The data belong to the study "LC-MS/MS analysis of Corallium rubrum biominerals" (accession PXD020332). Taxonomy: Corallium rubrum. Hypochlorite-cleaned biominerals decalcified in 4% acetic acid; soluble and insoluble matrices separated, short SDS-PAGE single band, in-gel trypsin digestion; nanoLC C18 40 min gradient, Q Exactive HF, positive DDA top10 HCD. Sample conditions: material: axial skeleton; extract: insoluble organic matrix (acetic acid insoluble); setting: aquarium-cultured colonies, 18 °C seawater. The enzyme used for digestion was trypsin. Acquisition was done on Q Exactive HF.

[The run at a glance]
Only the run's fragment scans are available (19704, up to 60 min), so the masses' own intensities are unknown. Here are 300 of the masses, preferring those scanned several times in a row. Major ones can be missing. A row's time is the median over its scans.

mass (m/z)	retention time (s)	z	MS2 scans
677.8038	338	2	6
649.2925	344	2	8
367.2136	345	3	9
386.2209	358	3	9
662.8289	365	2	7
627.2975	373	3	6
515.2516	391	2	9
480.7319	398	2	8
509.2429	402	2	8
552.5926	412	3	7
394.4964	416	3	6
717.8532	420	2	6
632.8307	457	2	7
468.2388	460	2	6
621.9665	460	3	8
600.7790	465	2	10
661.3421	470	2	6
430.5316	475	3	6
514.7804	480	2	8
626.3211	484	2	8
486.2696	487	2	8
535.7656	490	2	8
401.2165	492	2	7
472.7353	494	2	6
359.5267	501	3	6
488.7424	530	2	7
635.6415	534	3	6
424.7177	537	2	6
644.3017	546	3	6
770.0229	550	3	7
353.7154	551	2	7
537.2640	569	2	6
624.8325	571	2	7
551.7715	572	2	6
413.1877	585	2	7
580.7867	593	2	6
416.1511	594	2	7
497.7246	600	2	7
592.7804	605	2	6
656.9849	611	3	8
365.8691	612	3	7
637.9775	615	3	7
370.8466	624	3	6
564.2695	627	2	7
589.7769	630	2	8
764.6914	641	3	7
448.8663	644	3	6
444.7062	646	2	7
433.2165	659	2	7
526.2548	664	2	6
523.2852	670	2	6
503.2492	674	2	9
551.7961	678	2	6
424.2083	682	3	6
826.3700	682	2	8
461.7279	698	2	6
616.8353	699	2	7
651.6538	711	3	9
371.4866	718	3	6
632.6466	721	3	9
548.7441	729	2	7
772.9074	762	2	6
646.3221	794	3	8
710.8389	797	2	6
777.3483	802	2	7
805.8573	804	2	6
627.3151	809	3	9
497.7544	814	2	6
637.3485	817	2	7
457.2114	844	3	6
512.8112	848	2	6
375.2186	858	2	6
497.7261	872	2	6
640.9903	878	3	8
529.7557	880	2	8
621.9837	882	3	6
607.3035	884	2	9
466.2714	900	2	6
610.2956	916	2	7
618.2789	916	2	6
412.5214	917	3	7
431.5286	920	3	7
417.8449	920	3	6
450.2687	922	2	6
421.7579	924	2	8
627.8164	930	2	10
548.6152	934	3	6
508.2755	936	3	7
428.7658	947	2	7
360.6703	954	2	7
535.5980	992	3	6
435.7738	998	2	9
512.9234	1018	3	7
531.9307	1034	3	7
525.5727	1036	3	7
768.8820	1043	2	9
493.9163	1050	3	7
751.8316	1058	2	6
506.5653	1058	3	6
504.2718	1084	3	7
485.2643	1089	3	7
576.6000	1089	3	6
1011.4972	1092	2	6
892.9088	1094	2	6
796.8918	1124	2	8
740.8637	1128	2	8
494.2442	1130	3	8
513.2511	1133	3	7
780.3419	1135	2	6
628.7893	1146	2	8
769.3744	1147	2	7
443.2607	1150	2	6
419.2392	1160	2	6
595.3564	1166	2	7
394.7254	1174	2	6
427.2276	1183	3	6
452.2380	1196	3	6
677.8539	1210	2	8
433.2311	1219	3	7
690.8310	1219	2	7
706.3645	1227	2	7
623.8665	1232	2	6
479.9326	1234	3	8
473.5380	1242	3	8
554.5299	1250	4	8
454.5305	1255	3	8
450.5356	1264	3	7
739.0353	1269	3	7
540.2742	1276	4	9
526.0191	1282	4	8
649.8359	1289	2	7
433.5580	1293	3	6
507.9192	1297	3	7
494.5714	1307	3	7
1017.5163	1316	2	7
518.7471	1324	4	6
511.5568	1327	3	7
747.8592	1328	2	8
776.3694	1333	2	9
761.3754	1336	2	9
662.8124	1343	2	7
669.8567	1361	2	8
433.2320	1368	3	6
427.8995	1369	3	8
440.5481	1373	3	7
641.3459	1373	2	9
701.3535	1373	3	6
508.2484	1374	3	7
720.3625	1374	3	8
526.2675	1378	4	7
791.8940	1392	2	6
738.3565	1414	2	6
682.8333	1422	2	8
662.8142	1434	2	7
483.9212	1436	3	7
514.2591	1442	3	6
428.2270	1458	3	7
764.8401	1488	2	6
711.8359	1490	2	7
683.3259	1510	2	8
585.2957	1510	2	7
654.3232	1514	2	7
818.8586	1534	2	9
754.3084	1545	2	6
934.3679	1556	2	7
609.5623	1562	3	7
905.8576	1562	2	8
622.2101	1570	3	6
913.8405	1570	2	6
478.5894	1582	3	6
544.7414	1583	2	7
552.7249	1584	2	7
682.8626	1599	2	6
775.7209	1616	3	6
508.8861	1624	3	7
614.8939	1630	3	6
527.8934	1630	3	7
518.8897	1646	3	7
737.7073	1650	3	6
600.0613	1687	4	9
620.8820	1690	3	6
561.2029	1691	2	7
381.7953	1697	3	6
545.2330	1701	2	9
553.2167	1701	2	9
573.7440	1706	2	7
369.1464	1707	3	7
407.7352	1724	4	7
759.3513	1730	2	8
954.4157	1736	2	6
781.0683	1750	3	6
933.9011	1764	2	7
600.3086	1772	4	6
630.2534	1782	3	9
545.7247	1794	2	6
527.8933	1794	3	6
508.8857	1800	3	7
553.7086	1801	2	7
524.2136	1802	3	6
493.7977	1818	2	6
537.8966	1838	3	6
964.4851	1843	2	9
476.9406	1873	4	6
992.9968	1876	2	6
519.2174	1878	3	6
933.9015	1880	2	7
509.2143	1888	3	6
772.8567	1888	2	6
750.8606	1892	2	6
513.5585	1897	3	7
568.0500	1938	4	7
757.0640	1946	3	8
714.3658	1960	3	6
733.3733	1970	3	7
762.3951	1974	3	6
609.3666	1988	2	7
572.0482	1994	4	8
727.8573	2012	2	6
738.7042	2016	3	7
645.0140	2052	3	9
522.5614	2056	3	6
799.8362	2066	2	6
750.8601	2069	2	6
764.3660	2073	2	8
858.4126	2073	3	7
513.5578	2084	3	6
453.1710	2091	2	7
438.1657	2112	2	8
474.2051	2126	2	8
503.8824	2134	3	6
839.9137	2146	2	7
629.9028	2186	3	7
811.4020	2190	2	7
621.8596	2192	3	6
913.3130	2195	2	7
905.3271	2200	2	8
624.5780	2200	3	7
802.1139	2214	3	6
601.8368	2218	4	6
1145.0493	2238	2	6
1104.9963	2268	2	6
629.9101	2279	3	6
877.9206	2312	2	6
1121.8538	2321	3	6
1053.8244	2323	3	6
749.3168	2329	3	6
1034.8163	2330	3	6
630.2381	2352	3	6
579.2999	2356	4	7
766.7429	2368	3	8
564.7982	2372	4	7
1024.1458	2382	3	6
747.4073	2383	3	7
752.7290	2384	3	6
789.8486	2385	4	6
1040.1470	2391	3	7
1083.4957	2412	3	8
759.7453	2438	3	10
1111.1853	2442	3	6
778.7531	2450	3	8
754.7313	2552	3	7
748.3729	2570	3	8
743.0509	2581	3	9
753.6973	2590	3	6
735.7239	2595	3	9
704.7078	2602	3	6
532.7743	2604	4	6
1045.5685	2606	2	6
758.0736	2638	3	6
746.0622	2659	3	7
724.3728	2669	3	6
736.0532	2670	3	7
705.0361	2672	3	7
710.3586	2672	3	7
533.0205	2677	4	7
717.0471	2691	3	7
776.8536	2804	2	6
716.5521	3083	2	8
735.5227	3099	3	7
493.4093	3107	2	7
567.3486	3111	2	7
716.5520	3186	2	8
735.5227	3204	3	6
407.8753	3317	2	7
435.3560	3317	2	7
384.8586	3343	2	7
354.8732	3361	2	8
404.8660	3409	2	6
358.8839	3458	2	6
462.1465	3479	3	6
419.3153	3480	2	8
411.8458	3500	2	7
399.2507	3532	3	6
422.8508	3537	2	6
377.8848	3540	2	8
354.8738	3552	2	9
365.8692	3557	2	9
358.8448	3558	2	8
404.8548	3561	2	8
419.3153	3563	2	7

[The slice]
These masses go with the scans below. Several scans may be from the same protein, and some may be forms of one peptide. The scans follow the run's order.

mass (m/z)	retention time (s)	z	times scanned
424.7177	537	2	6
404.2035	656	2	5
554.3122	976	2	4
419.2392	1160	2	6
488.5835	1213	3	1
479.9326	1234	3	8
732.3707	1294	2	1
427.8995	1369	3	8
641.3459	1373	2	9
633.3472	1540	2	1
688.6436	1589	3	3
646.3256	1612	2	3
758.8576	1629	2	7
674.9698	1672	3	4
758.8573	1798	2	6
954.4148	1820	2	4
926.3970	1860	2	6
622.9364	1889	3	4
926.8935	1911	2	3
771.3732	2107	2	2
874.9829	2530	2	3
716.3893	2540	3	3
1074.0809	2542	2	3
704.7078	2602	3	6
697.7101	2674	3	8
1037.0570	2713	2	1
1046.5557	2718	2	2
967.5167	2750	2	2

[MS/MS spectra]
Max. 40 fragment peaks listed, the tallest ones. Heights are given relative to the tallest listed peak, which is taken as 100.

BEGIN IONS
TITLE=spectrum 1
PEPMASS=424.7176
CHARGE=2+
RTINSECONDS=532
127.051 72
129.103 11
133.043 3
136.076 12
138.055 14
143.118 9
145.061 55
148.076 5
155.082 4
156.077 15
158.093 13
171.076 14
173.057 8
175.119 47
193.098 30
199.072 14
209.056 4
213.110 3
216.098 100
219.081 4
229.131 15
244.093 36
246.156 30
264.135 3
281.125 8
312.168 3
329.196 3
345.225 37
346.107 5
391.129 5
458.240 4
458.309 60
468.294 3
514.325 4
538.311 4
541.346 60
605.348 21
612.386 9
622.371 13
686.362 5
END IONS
Candidate: [Carbamidomethyl]-DAM[Oxidation]LVAR, probability 85%
Protein: Scleritin (I1VRM5, Corallium rubrum)
Labelled peaks:
145.061 → a(1)
158.093 → y(1)-NH3
173.057 → b(1)
175.119 → y(1)
216.098 → a(2)
219.081 → internal-AM[Oxidation]
229.131 → y(2)-NH3
244.093 → b(2)
246.156 → y(2)
345.225 → y(3)
391.129 → b(3)
458.309 → y(4)
541.346 → y(5)-CH4SO
605.348 → y(5)
612.386 → y(6)-CH4SO

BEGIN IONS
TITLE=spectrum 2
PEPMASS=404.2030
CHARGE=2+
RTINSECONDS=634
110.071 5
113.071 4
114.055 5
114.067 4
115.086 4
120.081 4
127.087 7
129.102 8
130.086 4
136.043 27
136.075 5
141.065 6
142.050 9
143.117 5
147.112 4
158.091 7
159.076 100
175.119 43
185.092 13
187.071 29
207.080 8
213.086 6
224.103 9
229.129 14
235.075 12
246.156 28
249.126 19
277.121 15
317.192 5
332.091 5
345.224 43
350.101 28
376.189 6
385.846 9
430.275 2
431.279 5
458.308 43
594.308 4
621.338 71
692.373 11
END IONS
Compared with scan 1, the neutral mass is about 41.03 Da lighter. Recurring here: scan 1's y(1), y(2), y(3) and y(4). Moved by the same mass: that scan's b(3) to 350.101.
Candidate: DAM[Dioxidation]LVAR, probability 90%
Protein: Scleritin (I1VRM5, Corallium rubrum)
Labelled peaks:
158.091 → y(1)-NH3
159.076 → a(2)
175.119 → y(1)
187.071 → b(2)
207.080 → internal-AM[Dioxidation]-CO
229.129 → y(2)-NH3
235.075 → internal-AM[Dioxidation]
246.156 → y(2)
249.126 → internal-M[Dioxidation]L-CO
277.121 → internal-M[Dioxidation]L
332.091 → b(3)-H2O
345.224 → y(3)
350.101 → b(3)
376.189 → internal-M[Dioxidation]LV
458.308 → y(4)
621.338 → y(5)
692.373 → y(6)

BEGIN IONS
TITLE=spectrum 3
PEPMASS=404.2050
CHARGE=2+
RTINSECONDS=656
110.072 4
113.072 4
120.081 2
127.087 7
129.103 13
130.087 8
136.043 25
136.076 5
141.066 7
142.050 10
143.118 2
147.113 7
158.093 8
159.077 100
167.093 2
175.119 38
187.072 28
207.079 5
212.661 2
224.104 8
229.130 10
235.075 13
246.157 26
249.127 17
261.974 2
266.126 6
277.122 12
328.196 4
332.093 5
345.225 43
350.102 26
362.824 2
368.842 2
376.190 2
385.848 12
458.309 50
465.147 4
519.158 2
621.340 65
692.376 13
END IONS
Same precursor as scan 2 and at about the same time. Recurring here: scan 2's b(2), b(3), y(1), y(2), y(3), y(4), y(5) and y(6).
Candidate: DAM[Dioxidation]LVAR, probability 90%
Protein: Scleritin (I1VRM5, Corallium rubrum)
Labelled peaks:
158.093 → y(1)-NH3
159.077 → a(2)
175.119 → y(1)
187.072 → b(2)
207.079 → internal-AM[Dioxidation]-CO
229.130 → y(2)-NH3
235.075 → internal-AM[Dioxidation]
246.157 → y(2)
249.127 → internal-M[Dioxidation]L-CO
277.122 → internal-M[Dioxidation]L
328.196 → y(3)-NH3
332.093 → b(3)-H2O
345.225 → y(3)
350.102 → b(3)
376.190 → internal-M[Dioxidation]LV
458.309 → y(4)
621.340 → y(5)
692.376 → y(6)

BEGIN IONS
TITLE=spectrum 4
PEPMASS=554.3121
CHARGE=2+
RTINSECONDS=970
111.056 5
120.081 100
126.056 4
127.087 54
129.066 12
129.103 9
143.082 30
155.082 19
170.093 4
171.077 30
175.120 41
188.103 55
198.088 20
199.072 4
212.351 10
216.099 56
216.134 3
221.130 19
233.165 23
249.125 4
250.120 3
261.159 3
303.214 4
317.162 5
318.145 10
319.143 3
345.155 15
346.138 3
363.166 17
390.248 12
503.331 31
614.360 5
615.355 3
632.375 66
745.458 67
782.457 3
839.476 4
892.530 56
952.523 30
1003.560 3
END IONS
Candidate: NTFIELSKR, probability 99%
Protein: Scleritin (I1VRM5, Corallium rubrum)
Labelled peaks:
120.081 → immonium F
175.120 → y(1)
188.103 → a(2)
198.088 → b(2)-H2O
199.072 → b(2)-NH3
216.099 → b(2)
216.134 → internal-SK
221.130 → internal-TF-CO
233.165 → internal-FI-CO
249.125 → internal-TF
261.159 → internal-FI
303.214 → y(2)
345.155 → b(3)-H2O
346.138 → b(3)-NH3
363.166 → b(3)
390.248 → y(3)
503.331 → y(4)
614.360 → y(5)-H2O
632.375 → y(5)
745.458 → y(6)
892.530 → y(7)

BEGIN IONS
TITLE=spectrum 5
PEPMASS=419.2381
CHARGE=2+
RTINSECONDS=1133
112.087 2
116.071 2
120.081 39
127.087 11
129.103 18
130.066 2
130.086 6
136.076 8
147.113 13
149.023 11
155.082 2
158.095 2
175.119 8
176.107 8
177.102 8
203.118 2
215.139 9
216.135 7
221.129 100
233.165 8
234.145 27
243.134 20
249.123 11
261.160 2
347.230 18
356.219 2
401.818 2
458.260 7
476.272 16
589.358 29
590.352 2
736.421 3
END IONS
Candidate: TFIELSK, probability 99%
Protein: Scleritin (I1VRM5, Corallium rubrum)
Labelled peaks:
120.081 → immonium F
129.103 → y(1)-H2O
130.086 → y(1)-NH3
147.113 → y(1)
215.139 → internal-IE-CO
216.135 → y(2)-H2O
221.129 → a(2)
233.165 → internal-FI-CO
234.145 → y(2)
243.134 → internal-IE
249.123 → b(2)
261.160 → internal-FI
347.230 → y(3)
356.219 → internal-IEL
458.260 → y(4)-H2O
476.272 → y(4)
589.358 → y(5)
736.421 → y(6)

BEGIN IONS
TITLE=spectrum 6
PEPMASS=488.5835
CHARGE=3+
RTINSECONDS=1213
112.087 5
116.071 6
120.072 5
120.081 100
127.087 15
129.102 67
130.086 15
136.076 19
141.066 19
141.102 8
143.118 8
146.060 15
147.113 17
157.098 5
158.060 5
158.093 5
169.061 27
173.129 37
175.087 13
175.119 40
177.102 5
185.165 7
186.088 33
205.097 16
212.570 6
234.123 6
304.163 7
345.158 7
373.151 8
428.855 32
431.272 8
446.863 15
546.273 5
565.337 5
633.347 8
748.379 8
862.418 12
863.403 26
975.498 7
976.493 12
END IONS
Candidate: ANFGVLNDW[Oxidation]QKR, probability 90%
Protein: Scleritin (I1VRM5, Corallium rubrum)
Labelled peaks:
112.087 → immonium R-NH3
120.081 → immonium F
158.093 → a(2)
169.061 → b(2)-NH3
175.119 → y(1)
186.088 → b(2)
373.151 → b(4)-NH3
431.272 → y(3)
633.347 → y(4)
748.379 → y(5)
862.418 → y(6)
975.498 → y(7)

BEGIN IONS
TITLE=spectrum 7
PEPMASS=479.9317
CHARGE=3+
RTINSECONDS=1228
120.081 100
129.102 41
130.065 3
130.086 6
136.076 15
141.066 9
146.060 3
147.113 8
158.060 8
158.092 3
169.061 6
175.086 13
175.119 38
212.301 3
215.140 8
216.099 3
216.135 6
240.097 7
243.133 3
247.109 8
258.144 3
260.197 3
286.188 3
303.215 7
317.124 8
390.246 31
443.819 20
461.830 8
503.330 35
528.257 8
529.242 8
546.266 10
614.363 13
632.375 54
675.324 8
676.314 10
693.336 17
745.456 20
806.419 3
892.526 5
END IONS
Relative to scan 4, this peptide measures about 330.16 Da heavier. Shared peaks include scan 4's y(1), y(2), y(3), y(4), y(5), y(6) and y(7). Shifted by that mass: that scan's b(2) to 546.266 (b(4) here), b(3) to 693.336 (b(5) here).
Candidate: KW[Oxidation]NTFIELSKR, probability 75%
Protein: Scleritin (I1VRM5, Corallium rubrum), if the peptide is right
Labelled peaks:
120.081 → immonium F
158.092 → y(1)-NH3
175.119 → y(1)
215.140 → internal-IE-CO
216.099 → internal-NT
216.135 → internal-SK
243.133 → internal-IE
286.188 → y(2)-NH3
303.215 → y(2)
317.124 → internal-W[Oxidation]N
390.246 → y(3)
503.330 → y(4)
528.257 → b(4)-H2O
529.242 → b(4)-NH3
546.266 → b(4)
614.363 → y(5)-H2O
632.375 → y(5)
675.324 → b(5)-H2O
676.314 → b(5)-NH3
693.336 → b(5)
745.456 → y(6)
806.419 → b(6)
892.526 → y(7)

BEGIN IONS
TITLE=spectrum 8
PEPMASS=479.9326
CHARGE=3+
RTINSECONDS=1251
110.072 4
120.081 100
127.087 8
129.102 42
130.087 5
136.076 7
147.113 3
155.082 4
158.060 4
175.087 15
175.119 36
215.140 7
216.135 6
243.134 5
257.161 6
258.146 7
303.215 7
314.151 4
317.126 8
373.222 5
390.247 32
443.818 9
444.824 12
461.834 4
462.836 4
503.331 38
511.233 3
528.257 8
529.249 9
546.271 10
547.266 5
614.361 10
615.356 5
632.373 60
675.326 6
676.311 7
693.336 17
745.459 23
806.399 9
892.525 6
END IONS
Against scan 4, this peptide measures about 330.17 Da heavier. Recurring here: scan 4's y(1), y(2), y(3), y(4), y(5), y(6) and y(7). Shifted by that mass: that scan's b(2) to 546.271 (b(4) here), b(3) to 693.336 (b(5) here).
Candidate: KW[Oxidation]NTFIELSKR, probability 75%
Protein: Scleritin (I1VRM5, Corallium rubrum), if the peptide is right
Labelled peaks:
120.081 → immonium F
175.119 → y(1)
215.140 → internal-IE-CO
216.135 → internal-SK
243.134 → internal-IE
303.215 → y(2)
314.151 → b(2)-NH3
317.126 → internal-W[Oxidation]N
373.222 → y(3)-NH3
390.247 → y(3)
503.331 → y(4)
528.257 → b(4)-H2O
546.271 → b(4)
614.361 → y(5)-H2O
632.373 → y(5)
675.326 → b(5)-H2O
676.311 → b(5)-NH3
693.336 → b(5)
745.459 → y(6)
892.525 → y(7)

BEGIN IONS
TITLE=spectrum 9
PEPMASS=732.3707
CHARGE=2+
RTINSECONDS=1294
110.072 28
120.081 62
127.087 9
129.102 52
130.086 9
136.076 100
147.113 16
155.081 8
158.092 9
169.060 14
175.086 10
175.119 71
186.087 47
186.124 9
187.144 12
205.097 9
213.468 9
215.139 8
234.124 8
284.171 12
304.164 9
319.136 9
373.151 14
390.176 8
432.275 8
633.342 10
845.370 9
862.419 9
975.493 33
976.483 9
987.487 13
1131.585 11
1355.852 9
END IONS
The same neutral mass as scan 6, in a different charge state. The peaks in common include scan 6's b(2), y(1), y(4), y(6) and y(7).
Candidate: ANFGVLNDW[Oxidation]QKR, probability 70%
Protein: Scleritin (I1VRM5, Corallium rubrum), if the peptide is right
Labelled peaks:
120.081 → immonium F
158.092 → a(2)
169.060 → b(2)-NH3
175.119 → y(1)
186.087 → b(2)
205.097 → internal-FG
304.164 → internal-FGV
319.136 → internal-NFG
373.151 → b(4)-NH3
390.176 → b(4)
633.342 → y(4)
862.419 → y(6)
975.493 → y(7)
1131.585 → y(9)

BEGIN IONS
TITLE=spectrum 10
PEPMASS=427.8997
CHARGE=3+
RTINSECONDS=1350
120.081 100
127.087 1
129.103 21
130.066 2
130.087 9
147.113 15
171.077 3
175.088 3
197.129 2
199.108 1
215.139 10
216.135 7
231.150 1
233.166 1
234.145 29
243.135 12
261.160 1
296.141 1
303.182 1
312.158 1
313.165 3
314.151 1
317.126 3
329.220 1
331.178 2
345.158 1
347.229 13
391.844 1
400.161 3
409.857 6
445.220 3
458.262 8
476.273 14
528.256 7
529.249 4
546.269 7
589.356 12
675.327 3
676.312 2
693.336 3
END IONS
Against scan 5, the neutral mass is about 444.22 Da heavier. Shared peaks include that scan's y(1), y(2), y(3), y(4) and y(5). Shifted by that mass: that scan's b(2) to 693.336 (b(5) here).
Candidate: KW[Oxidation]NTFIELSK, probability 75%
Protein: Scleritin (I1VRM5, Corallium rubrum), if the peptide is right
Labelled peaks:
120.081 → immonium F
129.103 → y(1)-H2O
130.087 → y(1)-NH3
147.113 → y(1)
215.139 → internal-IE-CO
216.135 → y(2)-H2O
233.166 → internal-FI-CO
234.145 → y(2)
243.135 → internal-IE
261.160 → internal-FI
303.182 → a(2)
313.165 → b(2)-H2O
314.151 → b(2)-NH3
317.126 → internal-W[Oxidation]N
329.220 → y(3)-H2O
331.178 → b(2)
347.229 → y(3)
445.220 → b(3)
458.262 → y(4)-H2O
476.273 → y(4)
528.256 → b(4)-H2O
546.269 → b(4)
589.356 → y(5)
675.327 → b(5)-H2O
676.312 → b(5)-NH3
693.336 → b(5)

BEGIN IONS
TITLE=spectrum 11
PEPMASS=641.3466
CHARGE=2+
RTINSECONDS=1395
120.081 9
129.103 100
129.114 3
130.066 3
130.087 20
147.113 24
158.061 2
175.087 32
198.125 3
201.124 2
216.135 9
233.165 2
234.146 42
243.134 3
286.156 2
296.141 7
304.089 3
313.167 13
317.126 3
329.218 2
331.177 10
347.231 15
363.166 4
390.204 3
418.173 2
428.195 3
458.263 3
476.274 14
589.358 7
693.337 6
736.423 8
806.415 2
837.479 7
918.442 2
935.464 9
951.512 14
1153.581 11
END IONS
Compared with scan 5, the neutral mass is about 444.22 Da heavier. Shared peaks include scan 5's y(1), y(2), y(3), y(4), y(5) and y(6). Moved by the same mass: scan 5's b(2) to 693.337 (b(5) here).
Candidate: KW[Oxidation]NTFIELSK, probability 90%
Protein: Scleritin (I1VRM5, Corallium rubrum)
Labelled peaks:
120.081 → immonium F
129.103 → y(1)-H2O
130.087 → y(1)-NH3
147.113 → y(1)
201.124 → internal-LS
216.135 → y(2)-H2O
234.146 → y(2)
243.134 → internal-IE
313.167 → b(2)-H2O
317.126 → internal-W[Oxidation]N
329.218 → y(3)-H2O
331.177 → b(2)
347.231 → y(3)
363.166 → internal-NTF
390.204 → internal-FIE
418.173 → internal-W[Oxidation]NT
428.195 → b(3)-NH3
458.263 → y(4)-H2O
476.274 → y(4)
589.358 → y(5)
693.337 → b(5)
736.423 → y(6)
806.415 → b(6)
837.479 → y(7)
918.442 → b(7)-NH3
935.464 → b(7)
951.512 → y(8)
1153.581 → y(9)

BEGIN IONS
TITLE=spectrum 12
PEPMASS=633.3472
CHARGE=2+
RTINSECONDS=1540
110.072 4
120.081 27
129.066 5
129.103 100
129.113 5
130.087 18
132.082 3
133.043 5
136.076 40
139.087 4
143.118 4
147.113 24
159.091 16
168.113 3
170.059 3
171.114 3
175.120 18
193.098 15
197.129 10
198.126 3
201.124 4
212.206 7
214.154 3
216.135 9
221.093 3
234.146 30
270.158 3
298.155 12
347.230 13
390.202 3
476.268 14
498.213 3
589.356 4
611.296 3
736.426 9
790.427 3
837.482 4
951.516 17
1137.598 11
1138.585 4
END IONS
Relative to scan 11, this peptide measures about 16.00 Da lighter. Shared peaks include that scan's y(1), y(2), y(3), y(4), y(5), y(6), y(7) and y(8). Moved by the same mass: scan 11's b(6) to 790.427, y(9) to 1137.598.
Candidate: KWNTFIELSK, probability 99%
Protein: Scleritin (I1VRM5, Corallium rubrum)
Labelled peaks:
120.081 → immonium F
129.103 → y(1)-H2O
130.087 → y(1)-NH3
147.113 → y(1)
159.091 → immonium W
201.124 → internal-LS
216.135 → y(2)-H2O
234.146 → y(2)
298.155 → b(2)-NH3
347.230 → y(3)
390.202 → internal-FIE
476.268 → y(4)
589.356 → y(5)
736.426 → y(6)
790.427 → b(6)
837.482 → y(7)
951.516 → y(8)
1137.598 → y(9)

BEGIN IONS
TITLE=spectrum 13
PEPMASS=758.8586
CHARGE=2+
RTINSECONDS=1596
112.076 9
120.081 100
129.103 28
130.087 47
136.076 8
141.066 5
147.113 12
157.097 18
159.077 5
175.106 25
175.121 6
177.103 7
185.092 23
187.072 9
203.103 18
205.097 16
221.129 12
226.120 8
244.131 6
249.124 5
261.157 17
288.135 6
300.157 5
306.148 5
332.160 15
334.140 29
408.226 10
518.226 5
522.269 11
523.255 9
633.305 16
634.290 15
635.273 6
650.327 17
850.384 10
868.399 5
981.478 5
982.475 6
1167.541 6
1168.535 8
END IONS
Candidate: TTFGEIW[Dioxidation]QNFNK, probability 90%
Protein: Scleritin (I1VRM5, Corallium rubrum)
Labelled peaks:
120.081 → immonium F
129.103 → y(1)-H2O
130.087 → y(1)-NH3
147.113 → y(1)
159.077 → internal-GE-CO
175.106 → a(2)
177.103 → internal-FG-CO
185.092 → b(2)-H2O
187.072 → internal-GE
203.103 → b(2)
205.097 → internal-FG
221.129 → internal-TF-CO
244.131 → y(2)-NH3
249.124 → internal-TF
261.157 → y(2)
288.135 → internal-TFG-H2O
300.157 → internal-GEI
306.148 → internal-TFG
332.160 → b(3)-H2O
334.140 → internal-FGE
408.226 → y(3)
518.226 → b(5)-H2O
522.269 → y(4)
633.305 → y(5)-NH3
650.327 → y(5)
868.399 → y(6)
981.478 → y(7)
982.475 → y(7) isotope
1167.541 → y(9)
1168.535 → y(9) isotope

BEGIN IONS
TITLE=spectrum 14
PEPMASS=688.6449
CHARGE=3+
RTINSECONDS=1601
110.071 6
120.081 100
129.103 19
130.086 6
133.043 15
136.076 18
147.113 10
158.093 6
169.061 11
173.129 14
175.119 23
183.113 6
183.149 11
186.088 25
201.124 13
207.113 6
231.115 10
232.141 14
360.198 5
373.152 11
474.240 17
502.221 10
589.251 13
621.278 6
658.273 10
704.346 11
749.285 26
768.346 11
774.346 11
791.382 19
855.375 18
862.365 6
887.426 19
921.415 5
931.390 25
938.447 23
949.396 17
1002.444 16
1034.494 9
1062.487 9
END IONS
Candidate: [Carbamidomethyl]-RQC[Carbamidomethyl]SC[Carbamidomethyl]ISIFSFM[Oxidation]NQGR, probability 70%
Protein: Scleritin (I1VRM5, Corallium rubrum), if the peptide is right
Labelled peaks:
120.081 → immonium F
133.043 → immonium C(cam)
158.093 → y(1)-NH3
173.129 → internal-IS-CO
175.119 → y(1)
183.113 → internal-IS-H2O
186.088 → internal-QG
201.124 → internal-IS
232.141 → y(2)
360.198 → y(3)
474.240 → y(4)
502.221 → b(3)
589.251 → b(4)
621.278 → y(5)
704.346 → y(6)-CH4SO
749.285 → b(5)
768.346 → y(6)
791.382 → y(7)-CH4SO
855.375 → y(7)
862.365 → b(6)
931.390 → b(7)-H2O
938.447 → y(8)-CH4SO
949.396 → b(7)
1002.444 → y(8)
1034.494 → a(8)
1062.487 → b(8)

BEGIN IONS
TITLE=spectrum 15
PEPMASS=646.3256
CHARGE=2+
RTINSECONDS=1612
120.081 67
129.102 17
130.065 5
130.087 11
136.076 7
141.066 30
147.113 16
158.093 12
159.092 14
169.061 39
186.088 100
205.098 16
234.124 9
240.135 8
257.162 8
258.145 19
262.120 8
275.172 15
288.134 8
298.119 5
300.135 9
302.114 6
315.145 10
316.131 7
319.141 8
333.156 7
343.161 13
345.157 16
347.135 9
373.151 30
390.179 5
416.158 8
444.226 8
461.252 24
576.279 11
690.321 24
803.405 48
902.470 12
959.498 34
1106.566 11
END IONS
Compared with scan 6, this peptide measures about 172.09 Da lighter. Shared peaks include scan 6's b(2). Moved by the same mass: that scan's y(4) to 461.252 (y(3) here), y(5) to 576.279 (y(4) here), y(6) to 690.321 (y(5) here), y(7) to 803.405 (y(6) here).
Candidate: ANFGVLNDWQK, probability 99%
Protein: Scleritin (I1VRM5, Corallium rubrum)
Labelled peaks:
120.081 → immonium F
129.102 → y(1)-H2O
130.087 → y(1)-NH3
147.113 → y(1)
158.093 → a(2)
159.092 → immonium W
169.061 → b(2)-NH3
186.088 → b(2)
205.098 → internal-FG
234.124 → internal-NF-CO
257.162 → y(2)-H2O
258.145 → y(2)-NH3
262.120 → internal-NF
275.172 → y(2)
302.114 → internal-DW
315.145 → b(3)-H2O
316.131 → b(3)-NH3
319.141 → internal-NFG
333.156 → b(3)
343.161 → internal-LND
373.151 → b(4)-NH3
390.179 → b(4)
416.158 → internal-NDW
444.226 → y(3)-NH3
461.252 → y(3)
576.279 → y(4)
690.321 → y(5)
803.405 → y(6)
902.470 → y(7)
959.498 → y(8)
1106.566 → y(9)

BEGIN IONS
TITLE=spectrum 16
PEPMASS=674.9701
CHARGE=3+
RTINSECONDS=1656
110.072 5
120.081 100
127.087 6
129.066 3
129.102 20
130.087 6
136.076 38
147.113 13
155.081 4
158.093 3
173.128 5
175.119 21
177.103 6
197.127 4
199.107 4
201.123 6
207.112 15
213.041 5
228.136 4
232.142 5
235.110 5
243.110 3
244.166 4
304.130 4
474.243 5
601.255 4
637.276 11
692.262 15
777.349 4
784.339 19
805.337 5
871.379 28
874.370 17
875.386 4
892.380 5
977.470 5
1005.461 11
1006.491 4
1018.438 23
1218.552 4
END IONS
Candidate: RQC[Carbamidomethyl]SC[Carbamidomethyl]ISIFSFM[Dioxidation]NQGR, probability 90%
Protein: Scleritin (I1VRM5, Corallium rubrum)
Labelled peaks:
120.081 → immonium F
158.093 → y(1)-NH3
173.128 → internal-IS-CO
175.119 → y(1)
201.123 → internal-IS
207.112 → internal-FS-CO
232.142 → y(2)
235.110 → internal-FS
243.110 → internal-NQ
474.243 → y(4)
637.276 → y(5)
692.262 → b(5)
777.349 → a(6)
784.339 → y(6)
805.337 → b(6)
871.379 → y(7)
874.370 → b(7)-H2O
892.380 → b(7)
977.470 → a(8)
1005.461 → b(8)
1018.438 → y(8)
1218.552 → y(10)

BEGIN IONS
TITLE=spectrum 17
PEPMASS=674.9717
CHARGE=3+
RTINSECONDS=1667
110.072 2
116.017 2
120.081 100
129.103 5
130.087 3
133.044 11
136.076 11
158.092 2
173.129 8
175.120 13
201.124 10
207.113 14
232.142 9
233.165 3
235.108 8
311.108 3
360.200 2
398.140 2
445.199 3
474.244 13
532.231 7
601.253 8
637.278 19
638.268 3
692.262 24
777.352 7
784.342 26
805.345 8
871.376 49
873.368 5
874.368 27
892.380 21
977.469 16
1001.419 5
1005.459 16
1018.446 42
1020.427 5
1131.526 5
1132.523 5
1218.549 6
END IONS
Same precursor as scan 16 and at about the same time. Recurring here: scan 16's y(1), y(2), y(4), y(5), y(6), y(7), y(8) and y(10).
Candidate: RQC[Carbamidomethyl]SC[Carbamidomethyl]ISIFSFM[Dioxidation]NQGR, probability 90%
Protein: Scleritin (I1VRM5, Corallium rubrum)
Labelled peaks:
120.081 → immonium F
133.044 → immonium C(cam)
158.092 → y(1)-NH3
173.129 → internal-IS-CO
175.120 → y(1)
201.124 → internal-IS
207.113 → internal-FS-CO
232.142 → y(2)
235.108 → internal-FS
311.108 → internal-FM[Dioxidation]
360.200 → y(3)
398.140 → internal-SFM[Dioxidation]
445.199 → b(3)
474.244 → y(4)
532.231 → b(4)
637.278 → y(5)
692.262 → b(5)
777.352 → a(6)
784.342 → y(6)
805.345 → b(6)
871.376 → y(7)
874.368 → b(7)-H2O
892.380 → b(7)
977.469 → a(8)
1001.419 → y(8)-NH3
1005.459 → b(8)
1018.446 → y(8)
1131.526 → y(9)
1132.523 → y(9) isotope
1218.549 → y(10)

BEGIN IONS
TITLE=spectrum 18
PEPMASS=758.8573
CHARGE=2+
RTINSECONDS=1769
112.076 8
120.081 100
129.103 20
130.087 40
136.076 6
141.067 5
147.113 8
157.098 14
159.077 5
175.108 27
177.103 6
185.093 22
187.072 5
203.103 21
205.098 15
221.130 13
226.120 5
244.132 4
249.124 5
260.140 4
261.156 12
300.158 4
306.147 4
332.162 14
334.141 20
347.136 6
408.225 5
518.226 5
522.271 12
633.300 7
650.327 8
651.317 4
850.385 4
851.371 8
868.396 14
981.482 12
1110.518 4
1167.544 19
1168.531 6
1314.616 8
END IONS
The same precursor as scan 13, but 3 min later. The peaks in common include that scan's y(1), y(2), y(3), y(4), y(5), y(6), y(7) and y(9).
Candidate: TTFGEIW[Dioxidation]QNFNK, probability 90%
Protein: Scleritin (I1VRM5, Corallium rubrum)
Labelled peaks:
120.081 → immonium F
129.103 → y(1)-H2O
130.087 → y(1)-NH3
147.113 → y(1)
159.077 → internal-GE-CO
175.108 → a(2)
177.103 → internal-FG-CO
185.093 → b(2)-H2O
187.072 → internal-GE
203.103 → b(2)
205.098 → internal-FG
221.130 → internal-TF-CO
244.132 → y(2)-NH3
249.124 → internal-TF
261.156 → y(2)
300.158 → internal-GEI
306.147 → internal-TFG
332.162 → b(3)-H2O
334.141 → internal-FGE
347.136 → internal-W[Dioxidation]Q
408.225 → y(3)
518.226 → b(5)-H2O
522.271 → y(4)
633.300 → y(5)-NH3
650.327 → y(5)
851.371 → y(6)-NH3
868.396 → y(6)
981.482 → y(7)
1110.518 → y(8)
1167.544 → y(9)
1314.616 → y(10)

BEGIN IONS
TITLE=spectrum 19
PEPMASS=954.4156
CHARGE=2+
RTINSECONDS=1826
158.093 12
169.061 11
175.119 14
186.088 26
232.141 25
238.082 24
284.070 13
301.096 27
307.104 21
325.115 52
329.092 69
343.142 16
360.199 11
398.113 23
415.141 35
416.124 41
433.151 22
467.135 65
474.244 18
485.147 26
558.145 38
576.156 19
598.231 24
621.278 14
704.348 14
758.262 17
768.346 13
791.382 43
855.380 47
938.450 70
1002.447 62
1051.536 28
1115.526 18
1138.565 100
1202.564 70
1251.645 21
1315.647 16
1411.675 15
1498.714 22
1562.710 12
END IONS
Compared with scan 16, the neutral mass is about 115.07 Da lighter. The peaks in common include scan 16's y(1), y(2) and y(4).
Candidate: [Carbamidomethyl]-QC[Carbamidomethyl]SC[Carbamidomethyl]ISIFSFM[Oxidation]NQGR, probability 75%
Protein: Scleritin (I1VRM5, Corallium rubrum), if the peptide is right
Labelled peaks:
158.093 → a(1)
175.119 → y(1)
186.088 → b(1)
232.141 → y(2)
329.092 → b(2)-NH3
360.199 → y(3)
415.141 → b(3)-H2O
416.124 → b(3)-NH3
433.151 → b(3)
474.244 → y(4)
576.156 → b(4)-NH3
621.278 → y(5)
704.348 → y(6)-CH4SO
768.346 → y(6)
791.382 → y(7)-CH4SO
855.380 → y(7)
938.450 → y(8)-CH4SO
1002.447 → y(8)
1051.536 → y(9)-CH4SO
1115.526 → y(9)
1138.565 → y(10)-CH4SO
1202.564 → y(10)
1251.645 → y(11)-CH4SO
1315.647 → y(11)
1411.675 → y(12)-CH4SO
1498.714 → y(13)-CH4SO
1562.710 → y(13)

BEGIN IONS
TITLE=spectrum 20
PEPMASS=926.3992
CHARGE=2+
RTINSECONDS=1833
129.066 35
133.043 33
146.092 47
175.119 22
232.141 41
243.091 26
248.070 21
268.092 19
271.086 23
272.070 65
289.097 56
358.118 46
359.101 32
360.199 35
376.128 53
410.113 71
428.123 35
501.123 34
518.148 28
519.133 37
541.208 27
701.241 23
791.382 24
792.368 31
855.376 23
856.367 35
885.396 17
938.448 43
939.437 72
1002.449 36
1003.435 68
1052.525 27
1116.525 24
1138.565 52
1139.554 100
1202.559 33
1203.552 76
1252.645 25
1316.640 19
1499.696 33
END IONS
Relative to scan 17, this peptide measures about 171.11 Da lighter. Shared peaks include scan 17's y(1), y(2) and y(3).
Candidate: QC[Carbamidomethyl]SC[Carbamidomethyl]ISIFSFM[Oxidation]N[Deamidated]QGR, probability 90%; alternatively QC[Carbamidomethyl]SC[Carbamidomethyl]ISIFSFM[Oxidation]NQ[Deamidated]GR, probability 5%
The doubt is over which residue is modified.
Protein: Scleritin (I1VRM5, Corallium rubrum)
Labelled peaks for the first candidate:
133.043 → immonium C(cam)
175.119 → y(1)
232.141 → y(2)
248.070 → internal-C[Carbamidomethyl]S
271.086 → b(2)-H2O
272.070 → b(2)-NH3
289.097 → b(2)
358.118 → b(3)-H2O
359.101 → b(3)-NH3
360.199 → y(3)
376.128 → b(3)
518.148 → b(4)-H2O
519.133 → b(4)-NH3
792.368 → y(7)-CH4SO
856.367 → y(7)
939.437 → y(8)-CH4SO
1003.435 → y(8)
1052.525 → y(9)-CH4SO
1116.525 → y(9)
1139.554 → y(10)-CH4SO
1203.552 → y(10)
1316.640 → y(11)
1499.696 → y(13)-CH4SO

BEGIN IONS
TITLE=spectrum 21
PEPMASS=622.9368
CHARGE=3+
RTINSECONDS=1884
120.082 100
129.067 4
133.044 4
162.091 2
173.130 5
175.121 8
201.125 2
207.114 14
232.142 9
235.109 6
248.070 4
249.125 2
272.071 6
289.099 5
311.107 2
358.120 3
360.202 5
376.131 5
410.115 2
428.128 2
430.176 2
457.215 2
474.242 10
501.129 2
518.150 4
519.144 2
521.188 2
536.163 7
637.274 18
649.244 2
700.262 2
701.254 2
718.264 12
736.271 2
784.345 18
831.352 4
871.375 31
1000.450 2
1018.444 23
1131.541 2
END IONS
Relative to scan 16, the neutral mass is about 156.10 Da lighter. The peaks in common include scan 16's y(1), y(2), y(4), y(5), y(6), y(7) and y(8). Moved by the same mass: that scan's b(5) to 536.163 (b(4) here), b(6) to 649.244 (b(5) here), b(7) to 736.271 (b(6) here).
Candidate: QC[Carbamidomethyl]SC[Carbamidomethyl]ISIFSFM[Dioxidation]NQGR, probability 90%
Protein: Scleritin (I1VRM5, Corallium rubrum)
Labelled peaks:
120.082 → immonium F
133.044 → immonium C(cam)
173.130 → internal-IS-CO
175.121 → y(1)
201.125 → internal-IS
207.114 → internal-FS-CO
232.142 → y(2)
235.109 → internal-FS
248.070 → internal-C[Carbamidomethyl]S
272.071 → b(2)-NH3
289.099 → b(2)
311.107 → internal-FM[Dioxidation]
358.120 → b(3)-H2O
360.202 → y(3)
376.131 → b(3)
457.215 → y(4)-NH3
474.242 → y(4)
518.150 → b(4)-H2O
519.144 → b(4)-NH3
521.188 → internal-C[Carbamidomethyl]SC[Carbamidomethyl]I
536.163 → b(4)
637.274 → y(5)
649.244 → b(5)
718.264 → b(6)-H2O
736.271 → b(6)
784.345 → y(6)
831.352 → b(7)-H2O
871.375 → y(7)
1000.450 → y(8)-H2O
1018.444 → y(8)
1131.541 → y(9)

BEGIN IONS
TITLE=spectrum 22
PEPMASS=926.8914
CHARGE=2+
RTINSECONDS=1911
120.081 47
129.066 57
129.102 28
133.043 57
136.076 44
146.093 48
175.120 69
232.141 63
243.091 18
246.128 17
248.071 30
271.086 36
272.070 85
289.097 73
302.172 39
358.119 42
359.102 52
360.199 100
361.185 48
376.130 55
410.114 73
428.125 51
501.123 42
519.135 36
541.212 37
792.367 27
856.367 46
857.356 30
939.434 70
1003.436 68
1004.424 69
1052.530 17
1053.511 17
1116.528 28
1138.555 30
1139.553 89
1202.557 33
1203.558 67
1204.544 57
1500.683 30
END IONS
Candidate: QC[Carbamidomethyl]SC[Carbamidomethyl]ISIFSFM[Oxidation]N[Deamidated]QGR via the M+1 peak, probability 80%; alternatively QC[Carbamidomethyl]SC[Carbamidomethyl]ISIFSFM[Oxidation]NQ[Deamidated]GR via the M+1 peak, probability 10%
Protein: Scleritin (I1VRM5, Corallium rubrum)
Labelled peaks for the first candidate:
120.081 → immonium F
133.043 → immonium C(cam)
175.120 → y(1)
232.141 → y(2)
248.071 → internal-C[Carbamidomethyl]S
271.086 → b(2)-H2O
272.070 → b(2)-NH3
289.097 → b(2)
358.119 → b(3)-H2O
359.102 → b(3)-NH3
360.199 → y(3)
376.130 → b(3)
519.135 → b(4)-NH3
792.367 → y(7)-CH4SO
856.367 → y(7)
939.434 → y(8)-CH4SO
1003.436 → y(8)
1116.528 → y(9)
1139.553 → y(10)-CH4SO
1203.558 → y(10)

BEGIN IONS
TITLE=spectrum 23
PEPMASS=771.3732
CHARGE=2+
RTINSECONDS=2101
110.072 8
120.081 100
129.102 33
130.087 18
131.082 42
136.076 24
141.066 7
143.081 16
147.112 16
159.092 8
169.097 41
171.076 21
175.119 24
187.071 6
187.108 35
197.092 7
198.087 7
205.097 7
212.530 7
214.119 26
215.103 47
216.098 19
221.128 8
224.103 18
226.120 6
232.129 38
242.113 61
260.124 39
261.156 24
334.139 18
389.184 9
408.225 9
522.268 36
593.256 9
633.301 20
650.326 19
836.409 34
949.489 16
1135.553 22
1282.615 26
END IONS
Relative to scan 13, this peptide measures about 25.03 Da heavier. The peaks in common include that scan's y(1), y(2), y(3), y(4) and y(5).
Candidate: [Carbamidomethyl]-TTFGEIWQNFNK, probability 70%
Protein: Scleritin (I1VRM5, Corallium rubrum), if the peptide is right
Labelled peaks:
120.081 → immonium F
129.102 → y(1)-H2O
130.087 → y(1)-NH3
131.082 → a(1)
147.112 → y(1)
159.092 → immonium W
187.071 → internal-GE
205.097 → internal-FG
232.129 → a(2)
242.113 → b(2)-H2O
260.124 → b(2)
261.156 → y(2)
334.139 → internal-FGE
389.184 → b(3)-H2O
408.225 → y(3)
522.268 → y(4)
593.256 → b(5)
633.301 → y(5)-NH3
650.326 → y(5)
836.409 → y(6)
949.489 → y(7)
1135.553 → y(9)
1282.615 → y(10)

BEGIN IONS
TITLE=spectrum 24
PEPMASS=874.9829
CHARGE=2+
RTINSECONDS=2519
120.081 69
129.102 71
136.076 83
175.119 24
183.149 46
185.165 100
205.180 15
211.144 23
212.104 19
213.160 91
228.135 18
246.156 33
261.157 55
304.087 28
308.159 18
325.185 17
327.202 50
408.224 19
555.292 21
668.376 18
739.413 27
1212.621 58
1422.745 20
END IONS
Candidate: VINPLSSEAVALFFNK, probability 99%
Protein: Scleritin (I1VRM5, Corallium rubrum)
Labelled peaks:
120.081 → immonium F
129.102 → y(1)-H2O
183.149 → internal-PL-CO
185.165 → a(2)
211.144 → internal-PL
212.104 → internal-NP
213.160 → b(2)
228.135 → internal-IN
261.157 → y(2)
325.185 → internal-INP
327.202 → b(3)
408.224 → y(3)
555.292 → y(4)
668.376 → y(5)
739.413 → y(6)
1212.621 → y(11)

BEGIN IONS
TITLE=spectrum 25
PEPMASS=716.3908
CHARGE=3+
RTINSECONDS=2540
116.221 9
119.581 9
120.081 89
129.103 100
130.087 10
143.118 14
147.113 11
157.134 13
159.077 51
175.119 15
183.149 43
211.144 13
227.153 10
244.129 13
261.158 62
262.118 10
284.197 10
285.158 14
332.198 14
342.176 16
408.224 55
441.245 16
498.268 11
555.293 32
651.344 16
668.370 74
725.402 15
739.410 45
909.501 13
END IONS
Candidate: [Carbamidomethyl]-VGQGVINPLSSEAVALFFNK, probability 30%
Protein: Scleritin (I1VRM5, Corallium rubrum), if the peptide is right
Labelled peaks:
120.081 → immonium F
129.103 → a(1)
130.087 → y(1)-NH3
147.113 → y(1)
183.149 → internal-PL-CO
211.144 → internal-PL
244.129 → y(2)-NH3
261.158 → y(2)
262.118 → internal-FN
284.197 → internal-VAL
285.158 → internal-QGV
332.198 → internal-ALF
342.176 → b(3)
408.224 → y(3)
498.268 → b(5)
555.293 → y(4)
651.344 → y(5)-NH3
668.370 → y(5)
725.402 → b(7)
739.410 → y(6)
909.501 → y(8)

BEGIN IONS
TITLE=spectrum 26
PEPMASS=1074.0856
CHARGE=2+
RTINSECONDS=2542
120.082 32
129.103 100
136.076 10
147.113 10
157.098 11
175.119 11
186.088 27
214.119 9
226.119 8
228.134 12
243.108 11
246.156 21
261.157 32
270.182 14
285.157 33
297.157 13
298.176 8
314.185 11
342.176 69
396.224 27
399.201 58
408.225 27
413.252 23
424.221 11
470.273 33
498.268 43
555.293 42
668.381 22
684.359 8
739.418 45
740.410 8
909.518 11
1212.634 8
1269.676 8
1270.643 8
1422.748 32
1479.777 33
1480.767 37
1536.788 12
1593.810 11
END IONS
Relative to scan 24, the neutral mass is about 398.21 Da heavier. Shared peaks include scan 24's y(2), y(3), y(4), y(5), y(6) and y(11).
Candidate: [Carbamidomethyl]-VGQGVINPLSSEAVALFFNK, probability 90%
Protein: Scleritin (I1VRM5, Corallium rubrum)
Labelled peaks:
120.082 → immonium F
129.103 → a(1)
147.113 → y(1)
157.098 → b(1)
186.088 → internal-GQ
214.119 → b(2)
228.134 → internal-IN
243.108 → internal-GQG
261.157 → y(2)
270.182 → internal-GVI
285.157 → internal-QGV
298.176 → internal-PLS
314.185 → a(3)
342.176 → b(3)
399.201 → b(4)
408.225 → y(3)
470.273 → a(5)
498.268 → b(5)
555.293 → y(4)
668.381 → y(5)
739.418 → y(6)
909.518 → y(8)
1212.634 → y(11)
1422.748 → y(13)
1479.777 → b(15)
1480.767 → b(15) isotope
1536.788 → y(14)

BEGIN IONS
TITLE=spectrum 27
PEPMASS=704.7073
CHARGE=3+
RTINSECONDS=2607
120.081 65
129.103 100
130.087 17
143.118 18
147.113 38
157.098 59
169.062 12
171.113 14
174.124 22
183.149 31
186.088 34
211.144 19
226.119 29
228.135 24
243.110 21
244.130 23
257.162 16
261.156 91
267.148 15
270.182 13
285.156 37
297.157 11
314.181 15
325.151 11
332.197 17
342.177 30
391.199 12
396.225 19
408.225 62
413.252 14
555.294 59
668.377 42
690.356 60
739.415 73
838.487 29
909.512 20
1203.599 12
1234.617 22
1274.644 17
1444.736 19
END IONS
Compared with scan 26, this peptide measures about 35.06 Da lighter. The peaks in common include that scan's y(1), y(2), y(3), y(4), y(6) and y(8). Moved by the same mass: that scan's b(15) to 1444.736.
Candidate: VGQGVINPLSSEAVALFFNK with a sodium ion in place of a proton (+21.982 Da) (unlocalised), probability 90%
Protein: Scleritin (I1VRM5, Corallium rubrum)
Labelled peaks:
120.081 → immonium F
129.103 → a(2)
130.087 → y(1)-NH3
143.118 → internal-AV-CO
147.113 → y(1)
157.098 → b(2)
171.113 → internal-AV
183.149 → internal-PL-CO
186.088 → internal-GQ
211.144 → internal-PL
228.135 → internal-IN
243.110 → internal-GQG
244.130 → y(2)-NH3
257.162 → a(3)
261.156 → y(2)
267.148 → b(3)-H2O
270.182 → internal-GVI
285.156 → b(3)
314.181 → a(4)
325.151 → b(4)-NH3
332.197 → internal-ALF
342.177 → b(4)
391.199 → y(3)-NH3
408.225 → y(3)
555.294 → y(4)
668.377 → b(7)
739.415 → y(6)
838.487 → y(7)
909.512 → y(8)
1203.599 → b(12)
1234.617 → y(11)
1274.644 → b(13)
1444.736 → b(15)

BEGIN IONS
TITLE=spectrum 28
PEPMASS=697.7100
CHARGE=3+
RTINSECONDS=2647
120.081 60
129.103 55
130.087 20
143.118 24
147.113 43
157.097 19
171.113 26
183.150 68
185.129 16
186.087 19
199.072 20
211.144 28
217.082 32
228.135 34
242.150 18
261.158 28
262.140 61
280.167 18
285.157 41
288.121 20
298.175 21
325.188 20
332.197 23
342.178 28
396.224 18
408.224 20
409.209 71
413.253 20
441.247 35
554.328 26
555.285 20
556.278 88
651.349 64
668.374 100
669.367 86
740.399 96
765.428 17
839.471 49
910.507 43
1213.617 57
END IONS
Against scan 27, this peptide measures about 20.99 Da lighter. The peaks in common include that scan's b(2), b(3), b(4), b(7) and y(1). Moved by the same mass: that scan's y(11) to 1213.617.
Candidate: VGQGVINPLSSEAVALFFN[Deamidated]K, probability 98%
Protein: Scleritin (I1VRM5, Corallium rubrum)
Labelled peaks:
120.081 → immonium F
129.103 → a(2)
130.087 → y(1)-NH3
143.118 → internal-AV-CO
147.113 → y(1)
157.097 → b(2)
171.113 → internal-AV
183.150 → internal-PL-CO
185.129 → internal-AL
186.087 → internal-GQ
199.072 → internal-SE-H2O
211.144 → internal-PL
217.082 → internal-SE
228.135 → internal-IN
242.150 → internal-AVA
261.158 → internal-LF
262.140 → y(2)
280.167 → internal-PLS-H2O
285.157 → b(3)
288.121 → internal-SEA
298.175 → internal-PLS
325.188 → internal-INP
332.197 → internal-ALF
342.178 → b(4)
409.209 → y(3)
413.253 → a(5)
441.247 → b(5)
554.328 → b(6)
555.285 → y(10)-NH3^2+
556.278 → y(4)
651.349 → b(7)-NH3
668.374 → b(7)
669.367 → y(5)
740.399 → y(6)
765.428 → b(8)
839.471 → y(7)
910.507 → y(8)
1213.617 → y(11)

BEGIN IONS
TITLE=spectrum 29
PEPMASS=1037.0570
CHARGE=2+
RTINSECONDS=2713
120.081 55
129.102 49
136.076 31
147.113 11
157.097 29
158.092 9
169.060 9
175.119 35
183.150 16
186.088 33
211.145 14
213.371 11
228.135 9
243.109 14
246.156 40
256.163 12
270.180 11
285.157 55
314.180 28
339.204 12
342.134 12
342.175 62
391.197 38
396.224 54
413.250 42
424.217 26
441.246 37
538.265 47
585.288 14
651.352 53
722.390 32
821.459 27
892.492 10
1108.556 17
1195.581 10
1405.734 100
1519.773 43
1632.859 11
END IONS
Relative to scan 28, the neutral mass is about 18.01 Da lighter. Recurring here: that scan's b(2), b(3), b(4), b(5) and y(1). Moved by the same mass: scan 28's y(3) to 391.197, y(4) to 538.265, y(5) to 651.352, y(6) to 722.390, y(7) to 821.459.
Candidate: VGQGVINPLSSEAVALFFN[Ammonia-loss]K, probability 75%
Protein: Scleritin (I1VRM5, Corallium rubrum), if the peptide is right
Labelled peaks:
120.081 → immonium F
129.102 → a(2)
147.113 → y(1)
157.097 → b(2)
158.092 → internal-GQ-CO
183.150 → internal-PL-CO
186.088 → internal-GQ
211.145 → internal-PL
228.135 → internal-IN
243.109 → internal-GQG
270.180 → internal-GVI
285.157 → b(3)
314.180 → a(4)
342.175 → b(4)
391.197 → y(3)
413.250 → a(5)
424.217 → b(5)-NH3
441.246 → b(5)
538.265 → y(4)
585.288 → internal-PLSSEA
651.352 → y(5)
722.390 → y(6)
821.459 → y(7)
892.492 → y(8)
1108.556 → y(10)
1195.581 → y(11)
1405.734 → y(13)
1519.773 → y(14)
1632.859 → y(15)

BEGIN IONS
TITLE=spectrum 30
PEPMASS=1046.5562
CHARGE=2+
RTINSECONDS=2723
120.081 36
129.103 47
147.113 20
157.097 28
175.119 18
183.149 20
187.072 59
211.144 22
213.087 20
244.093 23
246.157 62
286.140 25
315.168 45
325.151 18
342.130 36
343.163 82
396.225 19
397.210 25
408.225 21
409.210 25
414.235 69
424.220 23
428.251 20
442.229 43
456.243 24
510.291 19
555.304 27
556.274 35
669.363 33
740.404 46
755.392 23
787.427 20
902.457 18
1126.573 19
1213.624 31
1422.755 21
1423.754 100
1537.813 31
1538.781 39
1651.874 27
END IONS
Compared with scan 28, this peptide measures about 0.99 Da heavier. Recurring here: that scan's b(2), y(1), y(3), y(4), y(6) and y(11). Shifted by that mass: scan 28's b(3) to 286.140, b(4) to 343.163, b(5) to 442.229, b(7) to 669.363.
Candidate: VGQ[Deamidated]GVINPLSSEAVALFFN[Deamidated]K, probability 98%
Protein: Scleritin (I1VRM5, Corallium rubrum)
Labelled peaks:
120.081 → immonium F
129.103 → a(2)
147.113 → y(1)
157.097 → b(2)
183.149 → internal-PL-CO
187.072 → internal-GQ[Deamidated]
211.144 → internal-PL
244.093 → internal-GQ[Deamidated]G
286.140 → b(3)
315.168 → a(4)
325.151 → b(4)-H2O
343.163 → b(4)
409.210 → y(3)
414.235 → a(5)
424.220 → b(5)-H2O
442.229 → b(5)
555.304 → b(6)
556.274 → y(4)
669.363 → b(7)
740.404 → y(6)
1126.573 → y(10)
1213.624 → y(11)
1423.754 → b(15)
1537.813 → y(14)

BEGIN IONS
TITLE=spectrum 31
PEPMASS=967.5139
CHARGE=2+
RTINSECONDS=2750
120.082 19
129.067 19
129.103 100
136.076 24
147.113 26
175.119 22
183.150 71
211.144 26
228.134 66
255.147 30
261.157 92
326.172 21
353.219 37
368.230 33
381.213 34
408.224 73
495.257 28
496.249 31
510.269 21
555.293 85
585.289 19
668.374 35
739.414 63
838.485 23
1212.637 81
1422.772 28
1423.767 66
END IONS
Against scan 24, the neutral mass is about 185.06 Da heavier. The peaks in common include that scan's y(2), y(3), y(4), y(5), y(6) and y(11).
Candidate: QGVINPLSSEAVALFFNK, probability 90%
Protein: Scleritin (I1VRM5, Corallium rubrum)
Labelled peaks:
120.082 → immonium F
129.103 → y(1)-H2O
147.113 → y(1)
183.150 → internal-PL-CO
211.144 → internal-PL
228.134 → internal-IN
261.157 → y(2)
381.213 → b(4)-NH3
408.224 → y(3)
495.257 → b(5)-NH3
555.293 → y(4)
585.289 → internal-PLSSEA
668.374 → y(5)
739.414 → y(6)
838.485 → y(7)
1212.637 → y(11)
1422.772 → y(13)

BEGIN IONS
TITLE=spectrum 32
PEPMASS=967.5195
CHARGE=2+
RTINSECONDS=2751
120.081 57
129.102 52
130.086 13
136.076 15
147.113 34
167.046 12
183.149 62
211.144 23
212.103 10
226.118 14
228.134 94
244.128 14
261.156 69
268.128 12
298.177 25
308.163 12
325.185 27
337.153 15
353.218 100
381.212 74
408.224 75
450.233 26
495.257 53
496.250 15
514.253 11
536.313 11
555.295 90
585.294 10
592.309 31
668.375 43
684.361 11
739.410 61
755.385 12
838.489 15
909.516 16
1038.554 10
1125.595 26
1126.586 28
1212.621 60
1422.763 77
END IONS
The same precursor as scan 31 and at about the same time. Recurring here: that scan's y(2), y(3), y(4), y(5), y(6), y(7), y(11) and y(13).
Candidate: QGVINPLSSEAVALFFNK, probability 98%
Protein: Scleritin (I1VRM5, Corallium rubrum)
Labelled peaks:
120.081 → immonium F
129.102 → y(1)-H2O
130.086 → y(1)-NH3
147.113 → y(1)
183.149 → internal-PL-CO
211.144 → internal-PL
212.103 → internal-NP
228.134 → internal-IN
244.128 → y(2)-NH3
261.156 → y(2)
268.128 → b(3)-NH3
298.177 → internal-PLS
325.185 → internal-INP
381.212 → b(4)-NH3
408.224 → y(3)
495.257 → b(5)-NH3
514.253 → internal-PLSSE
555.295 → y(4)
592.309 → b(6)-NH3
668.375 → y(5)
739.410 → y(6)
838.489 → y(7)
909.516 → y(8)
1038.554 → y(9)
1125.595 → y(10)
1212.621 → y(11)
1422.763 → y(13)

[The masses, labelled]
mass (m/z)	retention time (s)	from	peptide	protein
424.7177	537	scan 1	[Carbamidomethyl]-DAM[Oxidation]LVAR	Scleritin (I1VRM5)
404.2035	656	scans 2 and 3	DAM[Dioxidation]LVAR	Scleritin (I1VRM5)
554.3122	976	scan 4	NTFIELSKR	Scleritin (I1VRM5)
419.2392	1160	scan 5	TFIELSK	Scleritin (I1VRM5)
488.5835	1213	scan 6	ANFGVLNDW[Oxidation]QKR	Scleritin (I1VRM5)
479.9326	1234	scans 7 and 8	KW[Oxidation]NTFIELSKR (uncertain)	Scleritin (I1VRM5), if the peptide is right
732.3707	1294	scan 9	ANFGVLNDW[Oxidation]QKR (uncertain)	Scleritin (I1VRM5), if the peptide is right
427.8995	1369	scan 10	KW[Oxidation]NTFIELSK (uncertain)	Scleritin (I1VRM5), if the peptide is right
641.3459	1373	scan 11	KW[Oxidation]NTFIELSK	Scleritin (I1VRM5)
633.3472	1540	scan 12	KWNTFIELSK	Scleritin (I1VRM5)
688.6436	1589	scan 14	[Carbamidomethyl]-RQC[Carbamidomethyl]SC[Carbamidomethyl]ISIFSFM[Oxidation]NQGR (uncertain)	Scleritin (I1VRM5), if the peptide is right
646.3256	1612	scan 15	ANFGVLNDWQK	Scleritin (I1VRM5)
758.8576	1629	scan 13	TTFGEIW[Dioxidation]QNFNK	Scleritin (I1VRM5)
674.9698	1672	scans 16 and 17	RQC[Carbamidomethyl]SC[Carbamidomethyl]ISIFSFM[Dioxidation]NQGR	Scleritin (I1VRM5)
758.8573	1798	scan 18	TTFGEIW[Dioxidation]QNFNK	Scleritin (I1VRM5)
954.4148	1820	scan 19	[Carbamidomethyl]-QC[Carbamidomethyl]SC[Carbamidomethyl]ISIFSFM[Oxidation]NQGR (uncertain)	Scleritin (I1VRM5), if the peptide is right
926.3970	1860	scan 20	QC[Carbamidomethyl]SC[Carbamidomethyl]ISIFSFM[Oxidation]N[Deamidated]QGR (site uncertain)	Scleritin (I1VRM5)
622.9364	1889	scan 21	QC[Carbamidomethyl]SC[Carbamidomethyl]ISIFSFM[Dioxidation]NQGR	Scleritin (I1VRM5)
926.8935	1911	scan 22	QC[Carbamidomethyl]SC[Carbamidomethyl]ISIFSFM[Oxidation]N[Deamidated]QGR via the M+1 peak (uncertain)	Scleritin (I1VRM5)
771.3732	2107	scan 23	[Carbamidomethyl]-TTFGEIWQNFNK (uncertain)	Scleritin (I1VRM5), if the peptide is right
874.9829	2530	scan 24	VINPLSSEAVALFFNK	Scleritin (I1VRM5)
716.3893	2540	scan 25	[Carbamidomethyl]-VGQGVINPLSSEAVALFFNK (only a guess)	Scleritin (I1VRM5), if the peptide is right
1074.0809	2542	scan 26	[Carbamidomethyl]-VGQGVINPLSSEAVALFFNK	Scleritin (I1VRM5)
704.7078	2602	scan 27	VGQGVINPLSSEAVALFFNK + a sodium ion in place of a proton (+21.982 Da) (site open)	Scleritin (I1VRM5)
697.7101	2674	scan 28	VGQGVINPLSSEAVALFFN[Deamidated]K	Scleritin (I1VRM5)
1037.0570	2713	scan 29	VGQGVINPLSSEAVALFFN[Ammonia-loss]K (uncertain)	Scleritin (I1VRM5), if the peptide is right
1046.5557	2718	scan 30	VGQ[Deamidated]GVINPLSSEAVALFFN[Deamidated]K	Scleritin (I1VRM5)
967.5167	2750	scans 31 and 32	QGVINPLSSEAVALFFNK	Scleritin (I1VRM5)

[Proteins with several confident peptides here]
- Scans 1, 2, 3, 4, 5, 6, 11, 12, 13, 15, 16, 17, 18, 20, 21, 22, 24, 26, 27, 28, 30, 31 and 32: 12 peptides of Scleritin (I1VRM5, Corallium rubrum). These scans cover residues 37-67 and 78-123 of its 155 residues. Scans 7, 8, 9, 10, 14, 19, 23, 25 and 29 may belong here too.